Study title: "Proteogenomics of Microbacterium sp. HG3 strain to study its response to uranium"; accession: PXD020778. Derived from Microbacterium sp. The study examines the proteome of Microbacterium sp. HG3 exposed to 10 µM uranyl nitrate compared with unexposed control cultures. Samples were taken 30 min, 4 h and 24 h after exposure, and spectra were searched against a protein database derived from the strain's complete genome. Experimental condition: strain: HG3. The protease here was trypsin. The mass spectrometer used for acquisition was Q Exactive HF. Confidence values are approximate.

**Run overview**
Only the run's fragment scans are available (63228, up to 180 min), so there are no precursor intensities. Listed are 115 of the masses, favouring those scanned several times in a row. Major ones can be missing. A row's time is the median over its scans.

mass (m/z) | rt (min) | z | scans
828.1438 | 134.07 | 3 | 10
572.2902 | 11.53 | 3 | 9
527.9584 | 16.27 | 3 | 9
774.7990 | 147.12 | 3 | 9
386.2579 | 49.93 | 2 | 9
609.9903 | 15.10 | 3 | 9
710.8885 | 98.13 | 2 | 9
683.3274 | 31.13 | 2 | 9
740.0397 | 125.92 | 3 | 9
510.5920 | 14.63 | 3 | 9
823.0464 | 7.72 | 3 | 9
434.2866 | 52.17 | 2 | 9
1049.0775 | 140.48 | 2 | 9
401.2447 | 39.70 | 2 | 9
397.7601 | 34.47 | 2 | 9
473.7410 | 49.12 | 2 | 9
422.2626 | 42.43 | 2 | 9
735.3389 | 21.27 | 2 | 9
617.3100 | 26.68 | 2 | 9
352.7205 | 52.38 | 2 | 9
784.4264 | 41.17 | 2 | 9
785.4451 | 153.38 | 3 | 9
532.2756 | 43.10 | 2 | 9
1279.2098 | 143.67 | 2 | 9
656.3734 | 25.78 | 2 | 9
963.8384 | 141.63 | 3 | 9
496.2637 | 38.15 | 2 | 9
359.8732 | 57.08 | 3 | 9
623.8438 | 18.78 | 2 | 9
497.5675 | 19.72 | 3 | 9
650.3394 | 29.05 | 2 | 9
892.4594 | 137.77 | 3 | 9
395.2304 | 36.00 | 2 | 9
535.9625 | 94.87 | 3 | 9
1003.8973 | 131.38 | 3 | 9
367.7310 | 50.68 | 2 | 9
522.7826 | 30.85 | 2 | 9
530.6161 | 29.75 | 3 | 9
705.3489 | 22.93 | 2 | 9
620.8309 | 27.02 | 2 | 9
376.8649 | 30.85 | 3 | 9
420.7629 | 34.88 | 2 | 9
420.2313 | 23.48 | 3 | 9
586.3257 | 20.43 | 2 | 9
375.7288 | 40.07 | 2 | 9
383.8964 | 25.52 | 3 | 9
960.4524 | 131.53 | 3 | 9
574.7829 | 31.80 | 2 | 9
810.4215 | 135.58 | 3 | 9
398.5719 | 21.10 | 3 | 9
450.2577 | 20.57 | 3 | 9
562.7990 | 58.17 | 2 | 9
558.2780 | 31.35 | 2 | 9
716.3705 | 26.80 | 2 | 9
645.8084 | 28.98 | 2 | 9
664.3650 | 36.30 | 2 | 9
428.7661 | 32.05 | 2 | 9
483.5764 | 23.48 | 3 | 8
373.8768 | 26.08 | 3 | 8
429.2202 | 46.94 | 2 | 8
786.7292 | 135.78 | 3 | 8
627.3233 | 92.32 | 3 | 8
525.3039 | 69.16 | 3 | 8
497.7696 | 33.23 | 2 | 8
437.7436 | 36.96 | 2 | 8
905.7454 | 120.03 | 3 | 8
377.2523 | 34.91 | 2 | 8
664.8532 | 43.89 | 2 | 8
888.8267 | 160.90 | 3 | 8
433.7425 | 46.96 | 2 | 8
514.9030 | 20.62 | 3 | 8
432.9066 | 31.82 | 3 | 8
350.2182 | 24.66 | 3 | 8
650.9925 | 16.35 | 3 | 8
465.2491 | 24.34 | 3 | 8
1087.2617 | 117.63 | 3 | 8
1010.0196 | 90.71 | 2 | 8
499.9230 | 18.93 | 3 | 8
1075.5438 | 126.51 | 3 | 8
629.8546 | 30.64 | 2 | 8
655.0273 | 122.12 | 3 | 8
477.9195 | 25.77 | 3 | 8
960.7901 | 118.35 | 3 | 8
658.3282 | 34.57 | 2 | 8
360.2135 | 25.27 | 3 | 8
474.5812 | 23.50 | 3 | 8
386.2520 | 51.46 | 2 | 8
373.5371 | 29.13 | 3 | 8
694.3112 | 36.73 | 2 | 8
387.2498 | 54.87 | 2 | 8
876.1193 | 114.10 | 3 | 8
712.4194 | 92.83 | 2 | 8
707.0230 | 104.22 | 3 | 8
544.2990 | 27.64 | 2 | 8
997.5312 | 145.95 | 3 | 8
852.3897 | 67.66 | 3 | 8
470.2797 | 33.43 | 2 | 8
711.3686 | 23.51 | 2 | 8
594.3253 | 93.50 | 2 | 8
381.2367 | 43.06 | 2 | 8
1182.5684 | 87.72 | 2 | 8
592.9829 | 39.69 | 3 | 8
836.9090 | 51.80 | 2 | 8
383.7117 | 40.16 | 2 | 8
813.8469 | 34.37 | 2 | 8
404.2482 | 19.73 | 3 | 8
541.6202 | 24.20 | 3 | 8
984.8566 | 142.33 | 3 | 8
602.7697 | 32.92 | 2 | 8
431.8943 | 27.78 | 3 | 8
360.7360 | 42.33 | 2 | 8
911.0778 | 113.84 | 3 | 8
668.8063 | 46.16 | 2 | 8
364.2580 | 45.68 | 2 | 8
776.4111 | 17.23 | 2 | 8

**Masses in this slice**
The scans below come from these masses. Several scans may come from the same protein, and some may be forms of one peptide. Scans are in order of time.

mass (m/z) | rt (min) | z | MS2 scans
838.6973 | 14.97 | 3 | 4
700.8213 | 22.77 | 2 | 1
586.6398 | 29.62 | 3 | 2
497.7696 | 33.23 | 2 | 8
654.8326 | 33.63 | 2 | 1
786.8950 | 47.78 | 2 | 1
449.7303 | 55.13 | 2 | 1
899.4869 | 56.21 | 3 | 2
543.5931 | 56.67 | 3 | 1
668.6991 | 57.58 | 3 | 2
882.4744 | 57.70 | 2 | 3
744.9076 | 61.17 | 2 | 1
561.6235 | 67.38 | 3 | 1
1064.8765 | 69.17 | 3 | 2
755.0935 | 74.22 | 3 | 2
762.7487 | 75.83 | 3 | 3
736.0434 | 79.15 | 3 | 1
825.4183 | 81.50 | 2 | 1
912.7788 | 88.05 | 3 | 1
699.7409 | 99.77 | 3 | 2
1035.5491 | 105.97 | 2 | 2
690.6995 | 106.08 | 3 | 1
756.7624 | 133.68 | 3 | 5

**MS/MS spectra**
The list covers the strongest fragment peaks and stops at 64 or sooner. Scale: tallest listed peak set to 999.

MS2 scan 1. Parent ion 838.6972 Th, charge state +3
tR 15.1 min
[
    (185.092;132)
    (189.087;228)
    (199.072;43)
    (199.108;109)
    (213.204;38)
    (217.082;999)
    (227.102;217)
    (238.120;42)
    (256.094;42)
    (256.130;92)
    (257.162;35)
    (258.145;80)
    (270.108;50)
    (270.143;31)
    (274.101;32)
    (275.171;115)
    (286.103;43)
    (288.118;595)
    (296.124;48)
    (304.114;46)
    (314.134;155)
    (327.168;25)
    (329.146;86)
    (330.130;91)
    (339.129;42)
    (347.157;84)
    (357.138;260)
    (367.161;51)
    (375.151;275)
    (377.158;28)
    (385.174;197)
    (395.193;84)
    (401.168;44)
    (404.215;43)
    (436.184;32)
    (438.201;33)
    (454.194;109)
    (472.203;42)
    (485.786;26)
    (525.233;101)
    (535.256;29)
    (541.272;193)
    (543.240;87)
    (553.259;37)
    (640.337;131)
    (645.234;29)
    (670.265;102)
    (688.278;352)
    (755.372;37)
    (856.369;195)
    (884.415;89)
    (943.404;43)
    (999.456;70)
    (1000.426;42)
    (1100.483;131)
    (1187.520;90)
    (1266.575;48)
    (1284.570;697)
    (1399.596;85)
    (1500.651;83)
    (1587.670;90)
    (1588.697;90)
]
First choice: TDASPAPESASTDPSTDEDVHEQK (99%)
Annotated peaks:
* 275.17 = y2
* 404.22 = y3
* 541.27 = y4
* 640.34 = y5
* 755.37 = y6
* 884.42 = y7
* 1100.48 = y9
* 1187.52 = y10
* 1284.57 = y11
* 1399.60 = y12
* 1500.65 = y13
* 1587.67 = y14
* 217.08 = b2
* 288.12 = b3
* 375.15 = b4
* 472.20 = b5
* 543.24 = b6
* 856.37 = b9
* 257.16 = y2-H2O
* 258.15 = y2-NH3
* 1266.58 = y11-H2O
* 199.07 = b2-H2O
* 270.11 = b3-H2O
* 357.14 = b4-H2O
* 454.19 = b5-H2O
* 525.23 = b6-H2O
* 189.09 = a2
* 347.16 = a4
* 185.09 = int. SP
* 199.11 = int. PE-CO
* 227.10 = int. PE
* 238.12 = int. ASP-H2O
* 256.09 = int. DAS-H2O
* 256.13 = int. ASP
* 274.10 = int. DAS
* 286.10 = int. STD-H2O
* 296.12 = int. PES-H2O
* 304.11 = int. STD
* 314.13 = int. PES
* 327.17 = int. ASPA
* 385.17 = int. APES
* 395.19 = int. PAPE
* 401.17 = int. STDP
* 553.26 = int. PAPESA
* 645.23 = int. PSTDED

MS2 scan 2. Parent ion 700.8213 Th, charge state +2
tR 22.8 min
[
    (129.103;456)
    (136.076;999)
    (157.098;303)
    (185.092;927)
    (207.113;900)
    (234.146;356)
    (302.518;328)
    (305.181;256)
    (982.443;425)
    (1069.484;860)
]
First choice: AYPSGGGDYEVASK (90%)
Source protein: APC family permease (PWF71_01970, A0AAJ6APM4, Microbacterium maritypicum)
Annotated peaks:
* 234.15 = y2
* 305.18 = y3
* 982.44 = y10
* 1069.48 = y11
* 129.10 = y1-H2O
* 207.11 = a2
* 157.10 = int. PS-CO
* 185.09 = int. PS
* 136.08 = immonium Y

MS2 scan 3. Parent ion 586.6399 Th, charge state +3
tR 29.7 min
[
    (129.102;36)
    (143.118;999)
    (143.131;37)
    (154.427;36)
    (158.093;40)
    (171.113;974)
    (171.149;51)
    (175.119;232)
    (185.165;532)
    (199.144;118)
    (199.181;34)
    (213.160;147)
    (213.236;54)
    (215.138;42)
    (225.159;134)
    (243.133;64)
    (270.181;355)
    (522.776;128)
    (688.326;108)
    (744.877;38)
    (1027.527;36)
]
First choice: AVVIESDPETRGESLR (90%)
Annotated peaks:
* 175.12 = y1
* 522.78 = y9^2+
* 688.33 = y12^2+
* 171.11 = b2
* 270.18 = b3
* 158.09 = y1-NH3
* 143.12 = a2
* 171.15 = int. VV-CO
* 185.17 = int. VI-CO
* 199.14 = int. VV
* 213.16 = int. VI
* 215.14 = int. IE-CO
* 243.13 = int. IE

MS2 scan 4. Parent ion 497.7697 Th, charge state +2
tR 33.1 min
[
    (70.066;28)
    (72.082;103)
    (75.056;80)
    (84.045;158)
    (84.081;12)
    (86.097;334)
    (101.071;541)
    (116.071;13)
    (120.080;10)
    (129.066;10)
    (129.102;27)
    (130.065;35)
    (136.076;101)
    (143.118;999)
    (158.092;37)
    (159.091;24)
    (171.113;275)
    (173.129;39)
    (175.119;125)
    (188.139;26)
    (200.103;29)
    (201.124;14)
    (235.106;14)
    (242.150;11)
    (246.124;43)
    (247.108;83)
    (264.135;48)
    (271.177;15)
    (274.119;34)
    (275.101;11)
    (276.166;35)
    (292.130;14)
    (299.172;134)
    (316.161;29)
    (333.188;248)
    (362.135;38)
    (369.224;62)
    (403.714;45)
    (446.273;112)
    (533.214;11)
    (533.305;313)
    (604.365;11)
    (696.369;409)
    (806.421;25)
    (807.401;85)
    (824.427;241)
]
First choice: GIQYSLGTR (99%)
Annotated peaks:
* 175.12 = y1
* 276.17 = y2
* 333.19 = y3
* 446.27 = y4
* 533.31 = y5
* 696.37 = y6
* 824.43 = y7
* 171.11 = b2
* 299.17 = b3
* 158.09 = y1-NH3
* 316.16 = y3-NH3
* 806.42 = y7-H2O
* 807.40 = y7-NH3
* 403.71 = y7-H2O^2+
* 143.12 = a2
* 271.18 = a3
* 173.13 = int. SL-CO
* 201.12 = int. SL
* 242.15 = int. IQ
* 264.14 = int. QY-CO
* 292.13 = int. QY
* 84.05 = immonium Q-NH3
* 86.10 = immonium L/I
* 101.07 = immonium Q
* 136.08 = immonium Y

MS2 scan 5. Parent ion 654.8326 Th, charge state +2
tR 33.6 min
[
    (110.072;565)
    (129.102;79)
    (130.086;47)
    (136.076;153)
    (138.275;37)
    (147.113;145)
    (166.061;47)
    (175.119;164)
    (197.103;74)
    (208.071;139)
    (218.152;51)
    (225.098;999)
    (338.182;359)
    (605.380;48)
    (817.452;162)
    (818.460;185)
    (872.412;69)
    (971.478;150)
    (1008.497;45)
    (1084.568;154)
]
First choice: SHLVDGTFAYAK (90%)
Source protein: Extracellular solute-binding protein (F6W70_10830, A0AAD3X0B9, Microbacterium maritypicum)
Annotated peaks:
* 147.11 = y1
* 218.15 = y2
* 872.41 = y8
* 971.48 = y9
* 1084.57 = y10
* 225.10 = b2
* 338.18 = b3
* 129.10 = y1-H2O
* 130.09 = y1-NH3
* 197.10 = a2
* 110.07 = immonium H
* 136.08 = immonium Y

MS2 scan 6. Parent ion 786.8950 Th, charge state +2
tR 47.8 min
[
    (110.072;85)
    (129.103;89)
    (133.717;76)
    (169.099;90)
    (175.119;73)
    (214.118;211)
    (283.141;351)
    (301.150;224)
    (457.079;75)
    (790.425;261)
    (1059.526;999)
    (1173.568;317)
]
First choice: VNSVNPGDVNTGMLR (90%)
Source protein: Glucose 1-dehydrogenase (NMQ05_01415, A0ACD4B741, Microbacterium maritypicum)
Annotated peaks:
* 175.12 = y1
* 790.43 = y7
* 1059.53 = y10
* 1173.57 = y11
* 214.12 = b2
* 301.15 = b3
* 283.14 = b3-H2O

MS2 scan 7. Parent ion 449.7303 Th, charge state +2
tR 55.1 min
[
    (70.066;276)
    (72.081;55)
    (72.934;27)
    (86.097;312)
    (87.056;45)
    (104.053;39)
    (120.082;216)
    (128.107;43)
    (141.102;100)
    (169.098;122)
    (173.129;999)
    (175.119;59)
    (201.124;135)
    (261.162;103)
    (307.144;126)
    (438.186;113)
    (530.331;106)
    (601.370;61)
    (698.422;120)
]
First choice: unassigned

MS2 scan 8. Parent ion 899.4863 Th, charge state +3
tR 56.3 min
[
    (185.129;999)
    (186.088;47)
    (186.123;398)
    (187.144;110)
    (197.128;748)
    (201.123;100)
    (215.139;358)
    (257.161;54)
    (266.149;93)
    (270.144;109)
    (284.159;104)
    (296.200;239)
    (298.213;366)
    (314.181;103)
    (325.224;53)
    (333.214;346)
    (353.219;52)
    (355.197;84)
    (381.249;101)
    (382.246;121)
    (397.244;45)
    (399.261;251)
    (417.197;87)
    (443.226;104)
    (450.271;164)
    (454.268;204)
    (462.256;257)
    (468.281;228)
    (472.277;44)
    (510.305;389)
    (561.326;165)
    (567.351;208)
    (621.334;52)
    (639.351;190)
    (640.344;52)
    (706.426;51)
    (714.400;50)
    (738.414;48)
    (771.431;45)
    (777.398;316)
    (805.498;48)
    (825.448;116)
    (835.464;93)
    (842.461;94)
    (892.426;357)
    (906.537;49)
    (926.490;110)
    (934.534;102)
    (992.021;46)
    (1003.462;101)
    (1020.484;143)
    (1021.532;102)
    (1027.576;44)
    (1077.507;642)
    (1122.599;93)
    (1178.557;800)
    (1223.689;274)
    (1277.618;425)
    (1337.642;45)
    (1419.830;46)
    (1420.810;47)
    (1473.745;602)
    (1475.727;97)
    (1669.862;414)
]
First choice: no peptide assigned

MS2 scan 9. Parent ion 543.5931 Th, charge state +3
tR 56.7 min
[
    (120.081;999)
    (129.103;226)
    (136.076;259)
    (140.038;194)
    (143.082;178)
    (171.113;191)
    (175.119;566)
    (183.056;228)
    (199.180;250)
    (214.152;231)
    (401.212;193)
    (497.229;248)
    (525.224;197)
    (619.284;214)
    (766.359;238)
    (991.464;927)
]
First choice: IGSGHWPQFSMPER (90%)
Annotated peaks:
* 175.12 = y1
* 401.21 = y3
* 619.28 = y5
* 766.36 = y6
* 991.46 = y8
* 171.11 = b2
* 497.23 = b9-NH3^2+
* 120.08 = immonium F

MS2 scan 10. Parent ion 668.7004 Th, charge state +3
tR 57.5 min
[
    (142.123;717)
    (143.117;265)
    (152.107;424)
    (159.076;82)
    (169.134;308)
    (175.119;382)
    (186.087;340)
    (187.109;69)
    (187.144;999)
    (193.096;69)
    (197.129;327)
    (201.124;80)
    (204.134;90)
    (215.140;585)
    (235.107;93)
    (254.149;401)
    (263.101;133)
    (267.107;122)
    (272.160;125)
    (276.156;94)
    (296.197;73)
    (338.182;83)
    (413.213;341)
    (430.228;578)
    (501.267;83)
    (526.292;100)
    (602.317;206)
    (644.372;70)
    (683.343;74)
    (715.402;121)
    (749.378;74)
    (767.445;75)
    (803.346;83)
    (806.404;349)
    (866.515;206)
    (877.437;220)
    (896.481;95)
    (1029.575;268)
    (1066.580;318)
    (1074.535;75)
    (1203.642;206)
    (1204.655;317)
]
First choice: LTGLTESVHGLELQIHEK (99%)
Annotated peaks:
* 276.16 = y2
* 413.21 = y3
* 526.29 = y4
* 767.45 = y6
* 896.48 = y7
* 1066.58 = y9
* 1203.64 = y10
* 602.32 = y10^2+
* 215.14 = b2
* 272.16 = b3
* 197.13 = b2-H2O
* 254.15 = b3-H2O
* 187.14 = a2
Apparently also in the isolation window: ANVTKPVVGYVAGFTAPEGK (3+), giving b2 186.09, y2 204.13, y4 430.23, y5 501.27, y7 749.38, y8 806.40, y9 877.44, b10 1029.58

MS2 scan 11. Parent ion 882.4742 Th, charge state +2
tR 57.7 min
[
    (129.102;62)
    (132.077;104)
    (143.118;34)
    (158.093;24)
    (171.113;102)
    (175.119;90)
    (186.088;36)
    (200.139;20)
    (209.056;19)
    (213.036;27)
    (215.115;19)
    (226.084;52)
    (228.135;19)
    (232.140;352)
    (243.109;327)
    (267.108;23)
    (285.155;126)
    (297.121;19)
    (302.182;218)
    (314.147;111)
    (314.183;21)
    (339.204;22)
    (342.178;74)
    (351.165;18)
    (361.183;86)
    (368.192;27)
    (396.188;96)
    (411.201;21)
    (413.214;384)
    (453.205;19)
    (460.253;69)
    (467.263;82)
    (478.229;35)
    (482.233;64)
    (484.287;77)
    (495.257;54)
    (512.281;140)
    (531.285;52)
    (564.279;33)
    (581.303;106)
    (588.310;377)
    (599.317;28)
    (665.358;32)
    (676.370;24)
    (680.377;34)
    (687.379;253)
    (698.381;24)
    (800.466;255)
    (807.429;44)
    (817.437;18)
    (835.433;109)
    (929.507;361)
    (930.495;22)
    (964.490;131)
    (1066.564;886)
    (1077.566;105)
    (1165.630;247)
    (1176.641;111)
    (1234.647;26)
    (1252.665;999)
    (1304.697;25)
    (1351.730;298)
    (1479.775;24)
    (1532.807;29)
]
First choice: VANQVSVHEIVGAVEGR (99%)
Annotated peaks:
* 175.12 = y1
* 232.14 = y2
* 361.18 = y3
* 460.25 = y4
* 531.29 = y5
* 588.31 = y6
* 687.38 = y7
* 800.47 = y8
* 929.51 = y9
* 1066.56 = y10
* 1165.63 = y11
* 1252.67 = y12
* 1351.73 = y13
* 676.37 = y13^2+
* 1479.78 = y14
* 171.11 = b2
* 285.16 = b3
* 413.21 = b4
* 512.28 = b5
* 599.32 = b6
* 698.38 = b7
* 835.43 = b8
* 964.49 = b9
* 1077.57 = b10
* 1176.64 = b11
* 1304.70 = b13
* 1532.81 = b15
* 158.09 = y1-NH3
* 215.12 = y2-NH3
* 1234.65 = y12-H2O
* 396.19 = b4-NH3
* 495.26 = b5-NH3
* 581.30 = b6-H2O
* 680.38 = b7-H2O
* 817.44 = b8-H2O
* 143.12 = a2
* 484.29 = a5
* 186.09 = int. AN
* 200.14 = int. QV-CO
* 228.14 = int. QV
* 243.11 = int. NQ
* 267.11 = int. HE
* 314.15 = int. ANQ
* 342.18 = int. NQV

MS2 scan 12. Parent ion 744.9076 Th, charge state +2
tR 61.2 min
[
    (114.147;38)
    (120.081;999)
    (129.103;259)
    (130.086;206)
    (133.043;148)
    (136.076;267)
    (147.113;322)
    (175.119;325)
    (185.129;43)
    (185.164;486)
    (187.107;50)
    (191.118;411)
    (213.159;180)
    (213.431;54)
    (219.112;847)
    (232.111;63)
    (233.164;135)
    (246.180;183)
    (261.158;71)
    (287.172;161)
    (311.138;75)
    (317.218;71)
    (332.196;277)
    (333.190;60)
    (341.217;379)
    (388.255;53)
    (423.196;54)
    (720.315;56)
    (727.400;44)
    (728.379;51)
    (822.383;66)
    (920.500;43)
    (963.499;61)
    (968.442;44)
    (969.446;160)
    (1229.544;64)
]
First choice: unidentified

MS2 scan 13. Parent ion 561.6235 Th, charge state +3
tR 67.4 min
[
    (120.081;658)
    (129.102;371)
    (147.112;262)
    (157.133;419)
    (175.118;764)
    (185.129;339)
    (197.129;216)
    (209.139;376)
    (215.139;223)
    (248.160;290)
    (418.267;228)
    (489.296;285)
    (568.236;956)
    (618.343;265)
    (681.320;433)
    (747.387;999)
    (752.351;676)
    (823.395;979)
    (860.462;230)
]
First choice: HVSDELAAIEEAGLTK (99%)
Annotated peaks:
* 147.11 = y1
* 248.16 = y2
* 418.27 = y4
* 489.30 = y5
* 618.34 = y6
* 747.39 = y7
* 860.46 = y8
* 568.24 = b5
* 681.32 = b6
* 752.35 = b7
* 823.40 = b8
* 129.10 = y1-H2O
* 209.14 = a2
* 157.13 = int. LA-CO
* 185.13 = int. LA
* 197.13 = int. LT-H2O
* 215.14 = int. LT

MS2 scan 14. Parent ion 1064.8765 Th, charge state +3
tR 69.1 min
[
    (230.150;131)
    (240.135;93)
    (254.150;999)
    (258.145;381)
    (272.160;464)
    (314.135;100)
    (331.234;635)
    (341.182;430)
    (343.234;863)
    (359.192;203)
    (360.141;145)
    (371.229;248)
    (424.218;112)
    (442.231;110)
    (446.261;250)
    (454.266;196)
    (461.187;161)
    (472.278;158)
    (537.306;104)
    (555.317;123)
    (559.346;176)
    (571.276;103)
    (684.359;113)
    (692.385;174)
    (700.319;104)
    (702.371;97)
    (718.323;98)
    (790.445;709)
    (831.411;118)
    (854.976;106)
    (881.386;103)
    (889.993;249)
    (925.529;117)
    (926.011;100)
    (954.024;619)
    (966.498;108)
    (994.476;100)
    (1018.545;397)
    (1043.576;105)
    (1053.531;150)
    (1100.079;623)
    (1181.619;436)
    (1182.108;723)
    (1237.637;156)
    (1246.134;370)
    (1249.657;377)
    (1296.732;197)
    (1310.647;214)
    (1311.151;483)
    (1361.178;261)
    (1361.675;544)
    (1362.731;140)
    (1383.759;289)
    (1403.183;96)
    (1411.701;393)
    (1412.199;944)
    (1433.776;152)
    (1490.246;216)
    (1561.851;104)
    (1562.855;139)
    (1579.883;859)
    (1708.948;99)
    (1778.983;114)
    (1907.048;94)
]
First choice: ITGVTTEEYYEGAAQPVSPRPSNSVLDLAK (99%)
Annotated peaks:
* 331.23 = y3
* 446.26 = y4
* 559.35 = y5
* 1043.58 = y10
* 1296.73 = y12
* 1383.76 = y13
* 692.39 = y13^2+
* 1579.88 = y15
* 790.45 = y15^2+
* 1778.98 = y17
* 889.99 = y17^2+
* 1907.05 = y19
* 954.02 = y19^2+
* 1018.55 = y20^2+
* 1100.08 = y21^2+
* 1181.62 = y22^2+
* 1246.13 = y23^2+
* 1310.65 = y24^2+
* 1361.18 = y25^2+
* 1411.70 = y26^2+
* 272.16 = b3
* 371.23 = b4
* 472.28 = b5
* 702.37 = b7
* 831.41 = b8
* 994.48 = b9
* 1562.86 = y15-NH3
* 1403.18 = y26-NH3^2+
* 254.15 = b3-H2O
* 454.27 = b5-H2O
* 555.32 = b6-H2O
* 684.36 = b7-H2O
* 343.23 = a4
* 240.14 = int. TGV-H2O
* 258.15 = int. TGV
* 359.19 = int. TGVT
* 360.14 = int. TEE
* 461.19 = int. TTEE
* 1311.15 = y24^2+ isotope
* 1361.68 = y25^2+ isotope
* 1412.20 = y26^2+ isotope

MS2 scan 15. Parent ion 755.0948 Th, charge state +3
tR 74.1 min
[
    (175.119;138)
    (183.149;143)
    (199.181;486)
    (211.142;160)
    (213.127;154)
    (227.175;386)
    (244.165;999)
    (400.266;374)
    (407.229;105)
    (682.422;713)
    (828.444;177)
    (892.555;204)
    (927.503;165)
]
First choice: RILIGEPLTSQQVDDQLLPK (90%)
Source protein: APC family permease (PWF71_01970, A0AAJ6APM4, Microbacterium maritypicum)
Annotated peaks:
* 244.17 = y2
* 828.44 = y7
* 927.50 = y8
* 682.42 = b6
* 892.56 = b8
* 183.15 = int. PL-CO
* 199.18 = int. IL-CO
* 211.14 = int. PL
* 227.18 = int. IL

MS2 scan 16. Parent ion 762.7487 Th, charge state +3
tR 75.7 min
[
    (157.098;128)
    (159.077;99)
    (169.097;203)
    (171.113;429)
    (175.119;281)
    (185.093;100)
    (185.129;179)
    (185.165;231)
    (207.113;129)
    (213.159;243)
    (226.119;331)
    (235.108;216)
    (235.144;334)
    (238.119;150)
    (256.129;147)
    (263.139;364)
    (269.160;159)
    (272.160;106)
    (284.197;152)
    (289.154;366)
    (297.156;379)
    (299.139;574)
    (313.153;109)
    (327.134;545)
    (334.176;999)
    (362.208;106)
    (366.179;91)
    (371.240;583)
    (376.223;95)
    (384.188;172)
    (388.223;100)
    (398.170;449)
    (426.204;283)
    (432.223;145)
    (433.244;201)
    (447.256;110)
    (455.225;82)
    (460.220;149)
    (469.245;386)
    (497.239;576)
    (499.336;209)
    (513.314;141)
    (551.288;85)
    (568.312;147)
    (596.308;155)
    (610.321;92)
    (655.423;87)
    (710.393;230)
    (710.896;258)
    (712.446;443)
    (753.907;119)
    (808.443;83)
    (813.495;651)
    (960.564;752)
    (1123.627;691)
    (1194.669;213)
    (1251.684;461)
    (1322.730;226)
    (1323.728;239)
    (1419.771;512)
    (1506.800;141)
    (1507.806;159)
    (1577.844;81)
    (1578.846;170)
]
First choice: VAYYVIASPAGAYFTGGVKPVR (99%)
Annotated peaks:
* 175.12 = y1
* 371.24 = y3
* 499.34 = y4
* 655.42 = y6
* 712.45 = y7
* 813.50 = y8
* 960.56 = y9
* 1123.63 = y10
* 1194.67 = y11
* 1251.68 = y12
* 1322.73 = y13
* 1419.77 = y14
* 710.39 = y14^2+
* 1506.80 = y15
* 753.91 = y15^2+
* 1577.84 = y16
* 171.11 = b2
* 334.18 = b3
* 497.24 = b4
* 596.31 = b5
* 469.25 = a4
* 568.31 = a5
* 157.10 = int. GV
* 159.08 = int. AS
* 169.10 = int. PA
* 185.09 = int. SP
* 185.13 = int. IA
* 185.17 = int. VI-CO
* 207.11 = int. AY-CO
* 213.16 = int. VI
* 226.12 = int. PAG
* 235.11 = int. AY
* 235.14 = int. YV-CO
* 238.12 = int. ASP-H2O
* 256.13 = int. ASP
* 263.14 = int. YV
* 272.16 = int. IAS
* 284.20 = int. VIA
* 297.16 = int. PAGA
* 299.14 = int. YY-CO
* 313.15 = int. SPAG
* 327.13 = int. YY
* 376.22 = int. YVI
* 398.17 = int. AYY
* 426.20 = int. YYV
* 460.22 = int. PAGAY
* 710.90 = y14^2+ isotope
* 1323.73 = y13 isotope
* 1507.81 = y15 isotope

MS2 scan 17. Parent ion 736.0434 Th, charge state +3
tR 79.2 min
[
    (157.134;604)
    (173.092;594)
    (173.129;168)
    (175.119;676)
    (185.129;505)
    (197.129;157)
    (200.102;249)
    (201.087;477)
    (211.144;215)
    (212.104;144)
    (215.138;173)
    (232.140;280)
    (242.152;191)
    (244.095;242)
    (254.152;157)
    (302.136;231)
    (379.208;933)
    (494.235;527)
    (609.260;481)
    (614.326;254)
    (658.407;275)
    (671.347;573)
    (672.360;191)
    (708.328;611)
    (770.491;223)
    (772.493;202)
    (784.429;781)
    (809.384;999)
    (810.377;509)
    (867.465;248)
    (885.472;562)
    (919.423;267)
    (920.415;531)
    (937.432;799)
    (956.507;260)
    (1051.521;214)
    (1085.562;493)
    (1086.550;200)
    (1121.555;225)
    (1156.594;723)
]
First choice: RAVESAGLTAEAIQTVDDFGR (99%)
Annotated peaks:
* 175.12 = y1
* 232.14 = y2
* 379.21 = y3
* 494.24 = y4
* 609.26 = y5
* 708.33 = y6
* 809.38 = y7
* 937.43 = y8
* 1121.56 = y10
* 614.33 = b6
* 671.35 = b7
* 784.43 = b8
* 885.47 = b9
* 956.51 = b10
* 1085.56 = b11
* 1156.59 = b12
* 919.42 = y8-H2O
* 920.42 = y8-NH3
* 867.47 = b9-H2O
* 157.13 = int. AI-CO
* 173.09 = int. TA
* 185.13 = int. AI
* 197.13 = int. LT-H2O
* 201.09 = int. AE
* 215.14 = int. LT
* 242.15 = int. IQ
* 302.14 = int. TAE

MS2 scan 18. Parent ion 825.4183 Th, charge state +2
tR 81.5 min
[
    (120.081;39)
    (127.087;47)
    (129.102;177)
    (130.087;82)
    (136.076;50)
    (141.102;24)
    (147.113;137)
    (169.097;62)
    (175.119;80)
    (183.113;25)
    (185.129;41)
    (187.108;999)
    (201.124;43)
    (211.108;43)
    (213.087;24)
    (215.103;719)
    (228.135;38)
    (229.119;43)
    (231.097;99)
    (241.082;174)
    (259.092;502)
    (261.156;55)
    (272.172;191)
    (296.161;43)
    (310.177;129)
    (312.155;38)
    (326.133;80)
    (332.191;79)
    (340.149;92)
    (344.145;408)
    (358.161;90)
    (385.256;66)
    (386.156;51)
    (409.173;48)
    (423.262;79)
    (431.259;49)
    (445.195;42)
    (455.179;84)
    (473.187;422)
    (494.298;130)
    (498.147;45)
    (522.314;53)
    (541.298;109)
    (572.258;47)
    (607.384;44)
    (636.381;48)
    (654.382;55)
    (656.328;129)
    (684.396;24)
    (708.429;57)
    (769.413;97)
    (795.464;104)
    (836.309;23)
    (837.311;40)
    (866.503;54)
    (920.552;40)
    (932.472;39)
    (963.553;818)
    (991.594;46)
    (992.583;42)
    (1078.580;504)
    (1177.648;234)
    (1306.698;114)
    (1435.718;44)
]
First choice: DVEEVDPASTLALYK (99%)
Annotated peaks:
* 147.11 = y1
* 310.18 = y2
* 423.26 = y3
* 494.30 = y4
* 607.38 = y5
* 708.43 = y6
* 795.46 = y7
* 866.50 = y8
* 963.55 = y9
* 1078.58 = y10
* 1177.65 = y11
* 1306.70 = y12
* 1435.72 = y13
* 215.10 = b2
* 344.15 = b3
* 473.19 = b4
* 572.26 = b5
* 129.10 = y1-H2O
* 130.09 = y1-NH3
* 326.13 = b3-H2O
* 455.18 = b4-H2O
* 187.11 = a2
* 445.20 = a4
* 141.10 = int. PA-CO
* 169.10 = int. PA
* 185.13 = int. LA
* 201.12 = int. VE-CO
* 211.11 = int. VE-H2O
* 213.09 = int. DP
* 229.12 = int. VE
* 231.10 = int. EE-CO
* 241.08 = int. EE-H2O
* 259.09 = int. EE
* 312.16 = int. VDP
* 340.15 = int. VEE-H2O
* 358.16 = int. VEE
* 541.30 = int. PASTLA
* 136.08 = immonium Y

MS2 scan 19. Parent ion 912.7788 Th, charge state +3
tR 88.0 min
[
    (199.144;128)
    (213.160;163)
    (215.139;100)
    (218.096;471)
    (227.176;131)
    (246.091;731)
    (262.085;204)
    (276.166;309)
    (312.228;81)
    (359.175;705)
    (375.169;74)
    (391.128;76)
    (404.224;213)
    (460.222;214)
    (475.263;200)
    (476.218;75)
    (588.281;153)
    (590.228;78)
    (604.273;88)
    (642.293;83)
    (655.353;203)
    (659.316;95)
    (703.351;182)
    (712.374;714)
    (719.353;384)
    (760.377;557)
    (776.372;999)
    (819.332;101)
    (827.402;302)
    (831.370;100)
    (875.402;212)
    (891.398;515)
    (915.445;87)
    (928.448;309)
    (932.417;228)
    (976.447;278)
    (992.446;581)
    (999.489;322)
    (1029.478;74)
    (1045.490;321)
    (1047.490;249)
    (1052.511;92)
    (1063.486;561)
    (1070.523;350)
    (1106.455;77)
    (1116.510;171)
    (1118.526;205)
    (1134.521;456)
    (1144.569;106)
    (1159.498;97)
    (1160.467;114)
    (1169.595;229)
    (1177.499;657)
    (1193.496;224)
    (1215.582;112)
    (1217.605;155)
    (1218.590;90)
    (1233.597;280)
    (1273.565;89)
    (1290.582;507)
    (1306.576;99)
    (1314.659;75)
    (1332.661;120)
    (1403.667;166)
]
First choice: no peptide assigned
Part of the spectrum fits: NM(+15.99)ITGAAQM(+15.99)DGAILVVAATDGPMAQTR (3+), giving b2 262.09, y2 276.17, b3 375.17, y3 404.22, y4 475.26, b4 476.22, b6 604.27, y6 703.35, y7 760.38, y8 875.40, y9 976.45, y10 1047.49, y11 1118.53, b12 1193.50, b13 1306.58

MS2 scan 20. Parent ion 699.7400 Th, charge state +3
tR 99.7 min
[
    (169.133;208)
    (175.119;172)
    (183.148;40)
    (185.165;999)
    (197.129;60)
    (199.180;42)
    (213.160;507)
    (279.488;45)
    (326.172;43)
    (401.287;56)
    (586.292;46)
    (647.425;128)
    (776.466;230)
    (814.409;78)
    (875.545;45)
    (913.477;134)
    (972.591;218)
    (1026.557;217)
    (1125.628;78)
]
First choice: LVLDSIGRGDVPVEFVLIR (90%)
Source protein: Thioredoxin family protein (DC432_16035, A0A2T7VQR2, Microbacterium testaceum)
Annotated peaks:
* 175.12 = y1
* 401.29 = y3
* 647.43 = y5
* 776.47 = y6
* 972.59 = y8
* 213.16 = b2
* 1026.56 = b10
* 1125.63 = b11
* 185.17 = a2
* 169.13 = int. VP-CO
* 197.13 = int. VP
* 326.17 = int. PVE

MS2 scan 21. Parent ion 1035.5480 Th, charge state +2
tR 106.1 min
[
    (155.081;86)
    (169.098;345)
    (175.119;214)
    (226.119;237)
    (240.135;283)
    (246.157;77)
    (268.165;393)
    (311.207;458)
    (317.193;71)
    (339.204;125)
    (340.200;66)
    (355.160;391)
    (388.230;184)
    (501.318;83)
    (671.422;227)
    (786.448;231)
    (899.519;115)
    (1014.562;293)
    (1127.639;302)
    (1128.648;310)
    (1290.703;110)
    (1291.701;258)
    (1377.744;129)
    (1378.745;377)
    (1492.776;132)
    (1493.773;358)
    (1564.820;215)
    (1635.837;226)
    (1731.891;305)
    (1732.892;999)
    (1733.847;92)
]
First choice: IGPAPAADSYLDIDAVIAAAR (99%)
Annotated peaks:
* 175.12 = y1
* 246.16 = y2
* 317.19 = y3
* 388.23 = y4
* 501.32 = y5
* 671.42 = y7
* 786.45 = y8
* 899.52 = y9
* 1014.56 = y10
* 1127.64 = y11
* 1290.70 = y12
* 1377.74 = y13
* 1492.78 = y14
* 1731.89 = y17
* 268.17 = b3
* 339.20 = b4
* 311.21 = a4
* 226.12 = int. GPA
* 240.14 = int. APA
* 355.16 = int. PAAD
* 1128.65 = y11 isotope

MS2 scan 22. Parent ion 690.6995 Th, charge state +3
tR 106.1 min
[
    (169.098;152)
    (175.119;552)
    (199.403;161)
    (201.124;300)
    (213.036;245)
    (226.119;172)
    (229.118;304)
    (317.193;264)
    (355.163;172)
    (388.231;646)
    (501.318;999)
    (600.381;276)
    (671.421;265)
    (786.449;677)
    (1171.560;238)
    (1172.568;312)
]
The same neutral mass as scan 21, in a different charge state and at about the same time. Shared peaks include scan 21's y1, y3, y4, y5, y7 and y8.
First choice: IGPAPAADSYLDIDAVIAAAR (90%)
Annotated peaks:
* 175.12 = y1
* 317.19 = y3
* 388.23 = y4
* 501.32 = y5
* 600.38 = y6
* 671.42 = y7
* 786.45 = y8
* 1171.56 = b12
* 169.10 = int. PA
* 201.12 = int. LD-CO
* 226.12 = int. GPA
* 229.12 = int. LD
* 355.16 = int. PAAD
* 1172.57 = b12 isotope

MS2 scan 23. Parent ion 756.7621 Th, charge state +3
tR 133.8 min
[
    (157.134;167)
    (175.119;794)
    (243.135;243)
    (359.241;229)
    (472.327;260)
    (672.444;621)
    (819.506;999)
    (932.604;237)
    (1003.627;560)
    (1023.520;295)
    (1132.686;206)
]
First choice: ASTGHLLGGTGALEAIFSLLALR (90%)
Annotated peaks:
* 175.12 = y1
* 359.24 = y3
* 472.33 = y4
* 672.44 = y6
* 819.51 = y7
* 932.60 = y8
* 1003.63 = y9
* 1132.69 = y10
* 1023.52 = b12
* 243.14 = int. LE

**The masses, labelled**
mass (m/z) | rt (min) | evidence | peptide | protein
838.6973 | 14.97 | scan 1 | TDASPAPESASTDPSTDEDVHEQK | -
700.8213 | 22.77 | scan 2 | AYPSGGGDYEVASK | APC family permease (A0AAJ6APM4)
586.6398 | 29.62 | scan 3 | AVVIESDPETRGESLR | -
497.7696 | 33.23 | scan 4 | GIQYSLGTR | -
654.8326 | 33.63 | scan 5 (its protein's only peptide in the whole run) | SHLVDGTFAYAK | Extracellular solute-binding protein (A0AAD3X0B9) (rests on one peptide)
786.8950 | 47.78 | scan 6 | VNSVNPGDVNTGMLR | Glucose 1-dehydrogenase (A0ACD4B741)
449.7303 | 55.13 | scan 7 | not assigned | -
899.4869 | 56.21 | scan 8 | not assigned | -
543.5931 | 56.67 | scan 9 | IGSGHWPQFSMPER | -
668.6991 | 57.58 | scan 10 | LTGLTESVHGLELQIHEK | -
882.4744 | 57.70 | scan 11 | VANQVSVHEIVGAVEGR | -
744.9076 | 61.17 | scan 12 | not assigned | -
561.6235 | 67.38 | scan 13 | HVSDELAAIEEAGLTK | -
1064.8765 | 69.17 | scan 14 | ITGVTTEEYYEGAAQPVSPRPSNSVLDLAK | -
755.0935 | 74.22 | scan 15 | RILIGEPLTSQQVDDQLLPK | APC family permease (A0AAJ6APM4)
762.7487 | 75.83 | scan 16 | VAYYVIASPAGAYFTGGVKPVR | -
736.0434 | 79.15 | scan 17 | RAVESAGLTAEAIQTVDDFGR | -
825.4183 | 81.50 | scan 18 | DVEEVDPASTLALYK | -
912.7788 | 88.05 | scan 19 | not assigned | -
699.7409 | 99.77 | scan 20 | LVLDSIGRGDVPVEFVLIR | Thioredoxin family protein (A0A2T7VQR2)
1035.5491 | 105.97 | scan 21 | IGPAPAADSYLDIDAVIAAAR | -
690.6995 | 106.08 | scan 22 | IGPAPAADSYLDIDAVIAAAR | -
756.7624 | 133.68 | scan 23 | ASTGHLLGGTGALEAIFSLLALR | -

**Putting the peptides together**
- Scans 2 and 15: 2 peptides of APC family permease (PWF71_01970, A0AAJ6APM4, Microbacterium maritypicum). These scans cover residues 27-46 and 107-120 of its 706 residues.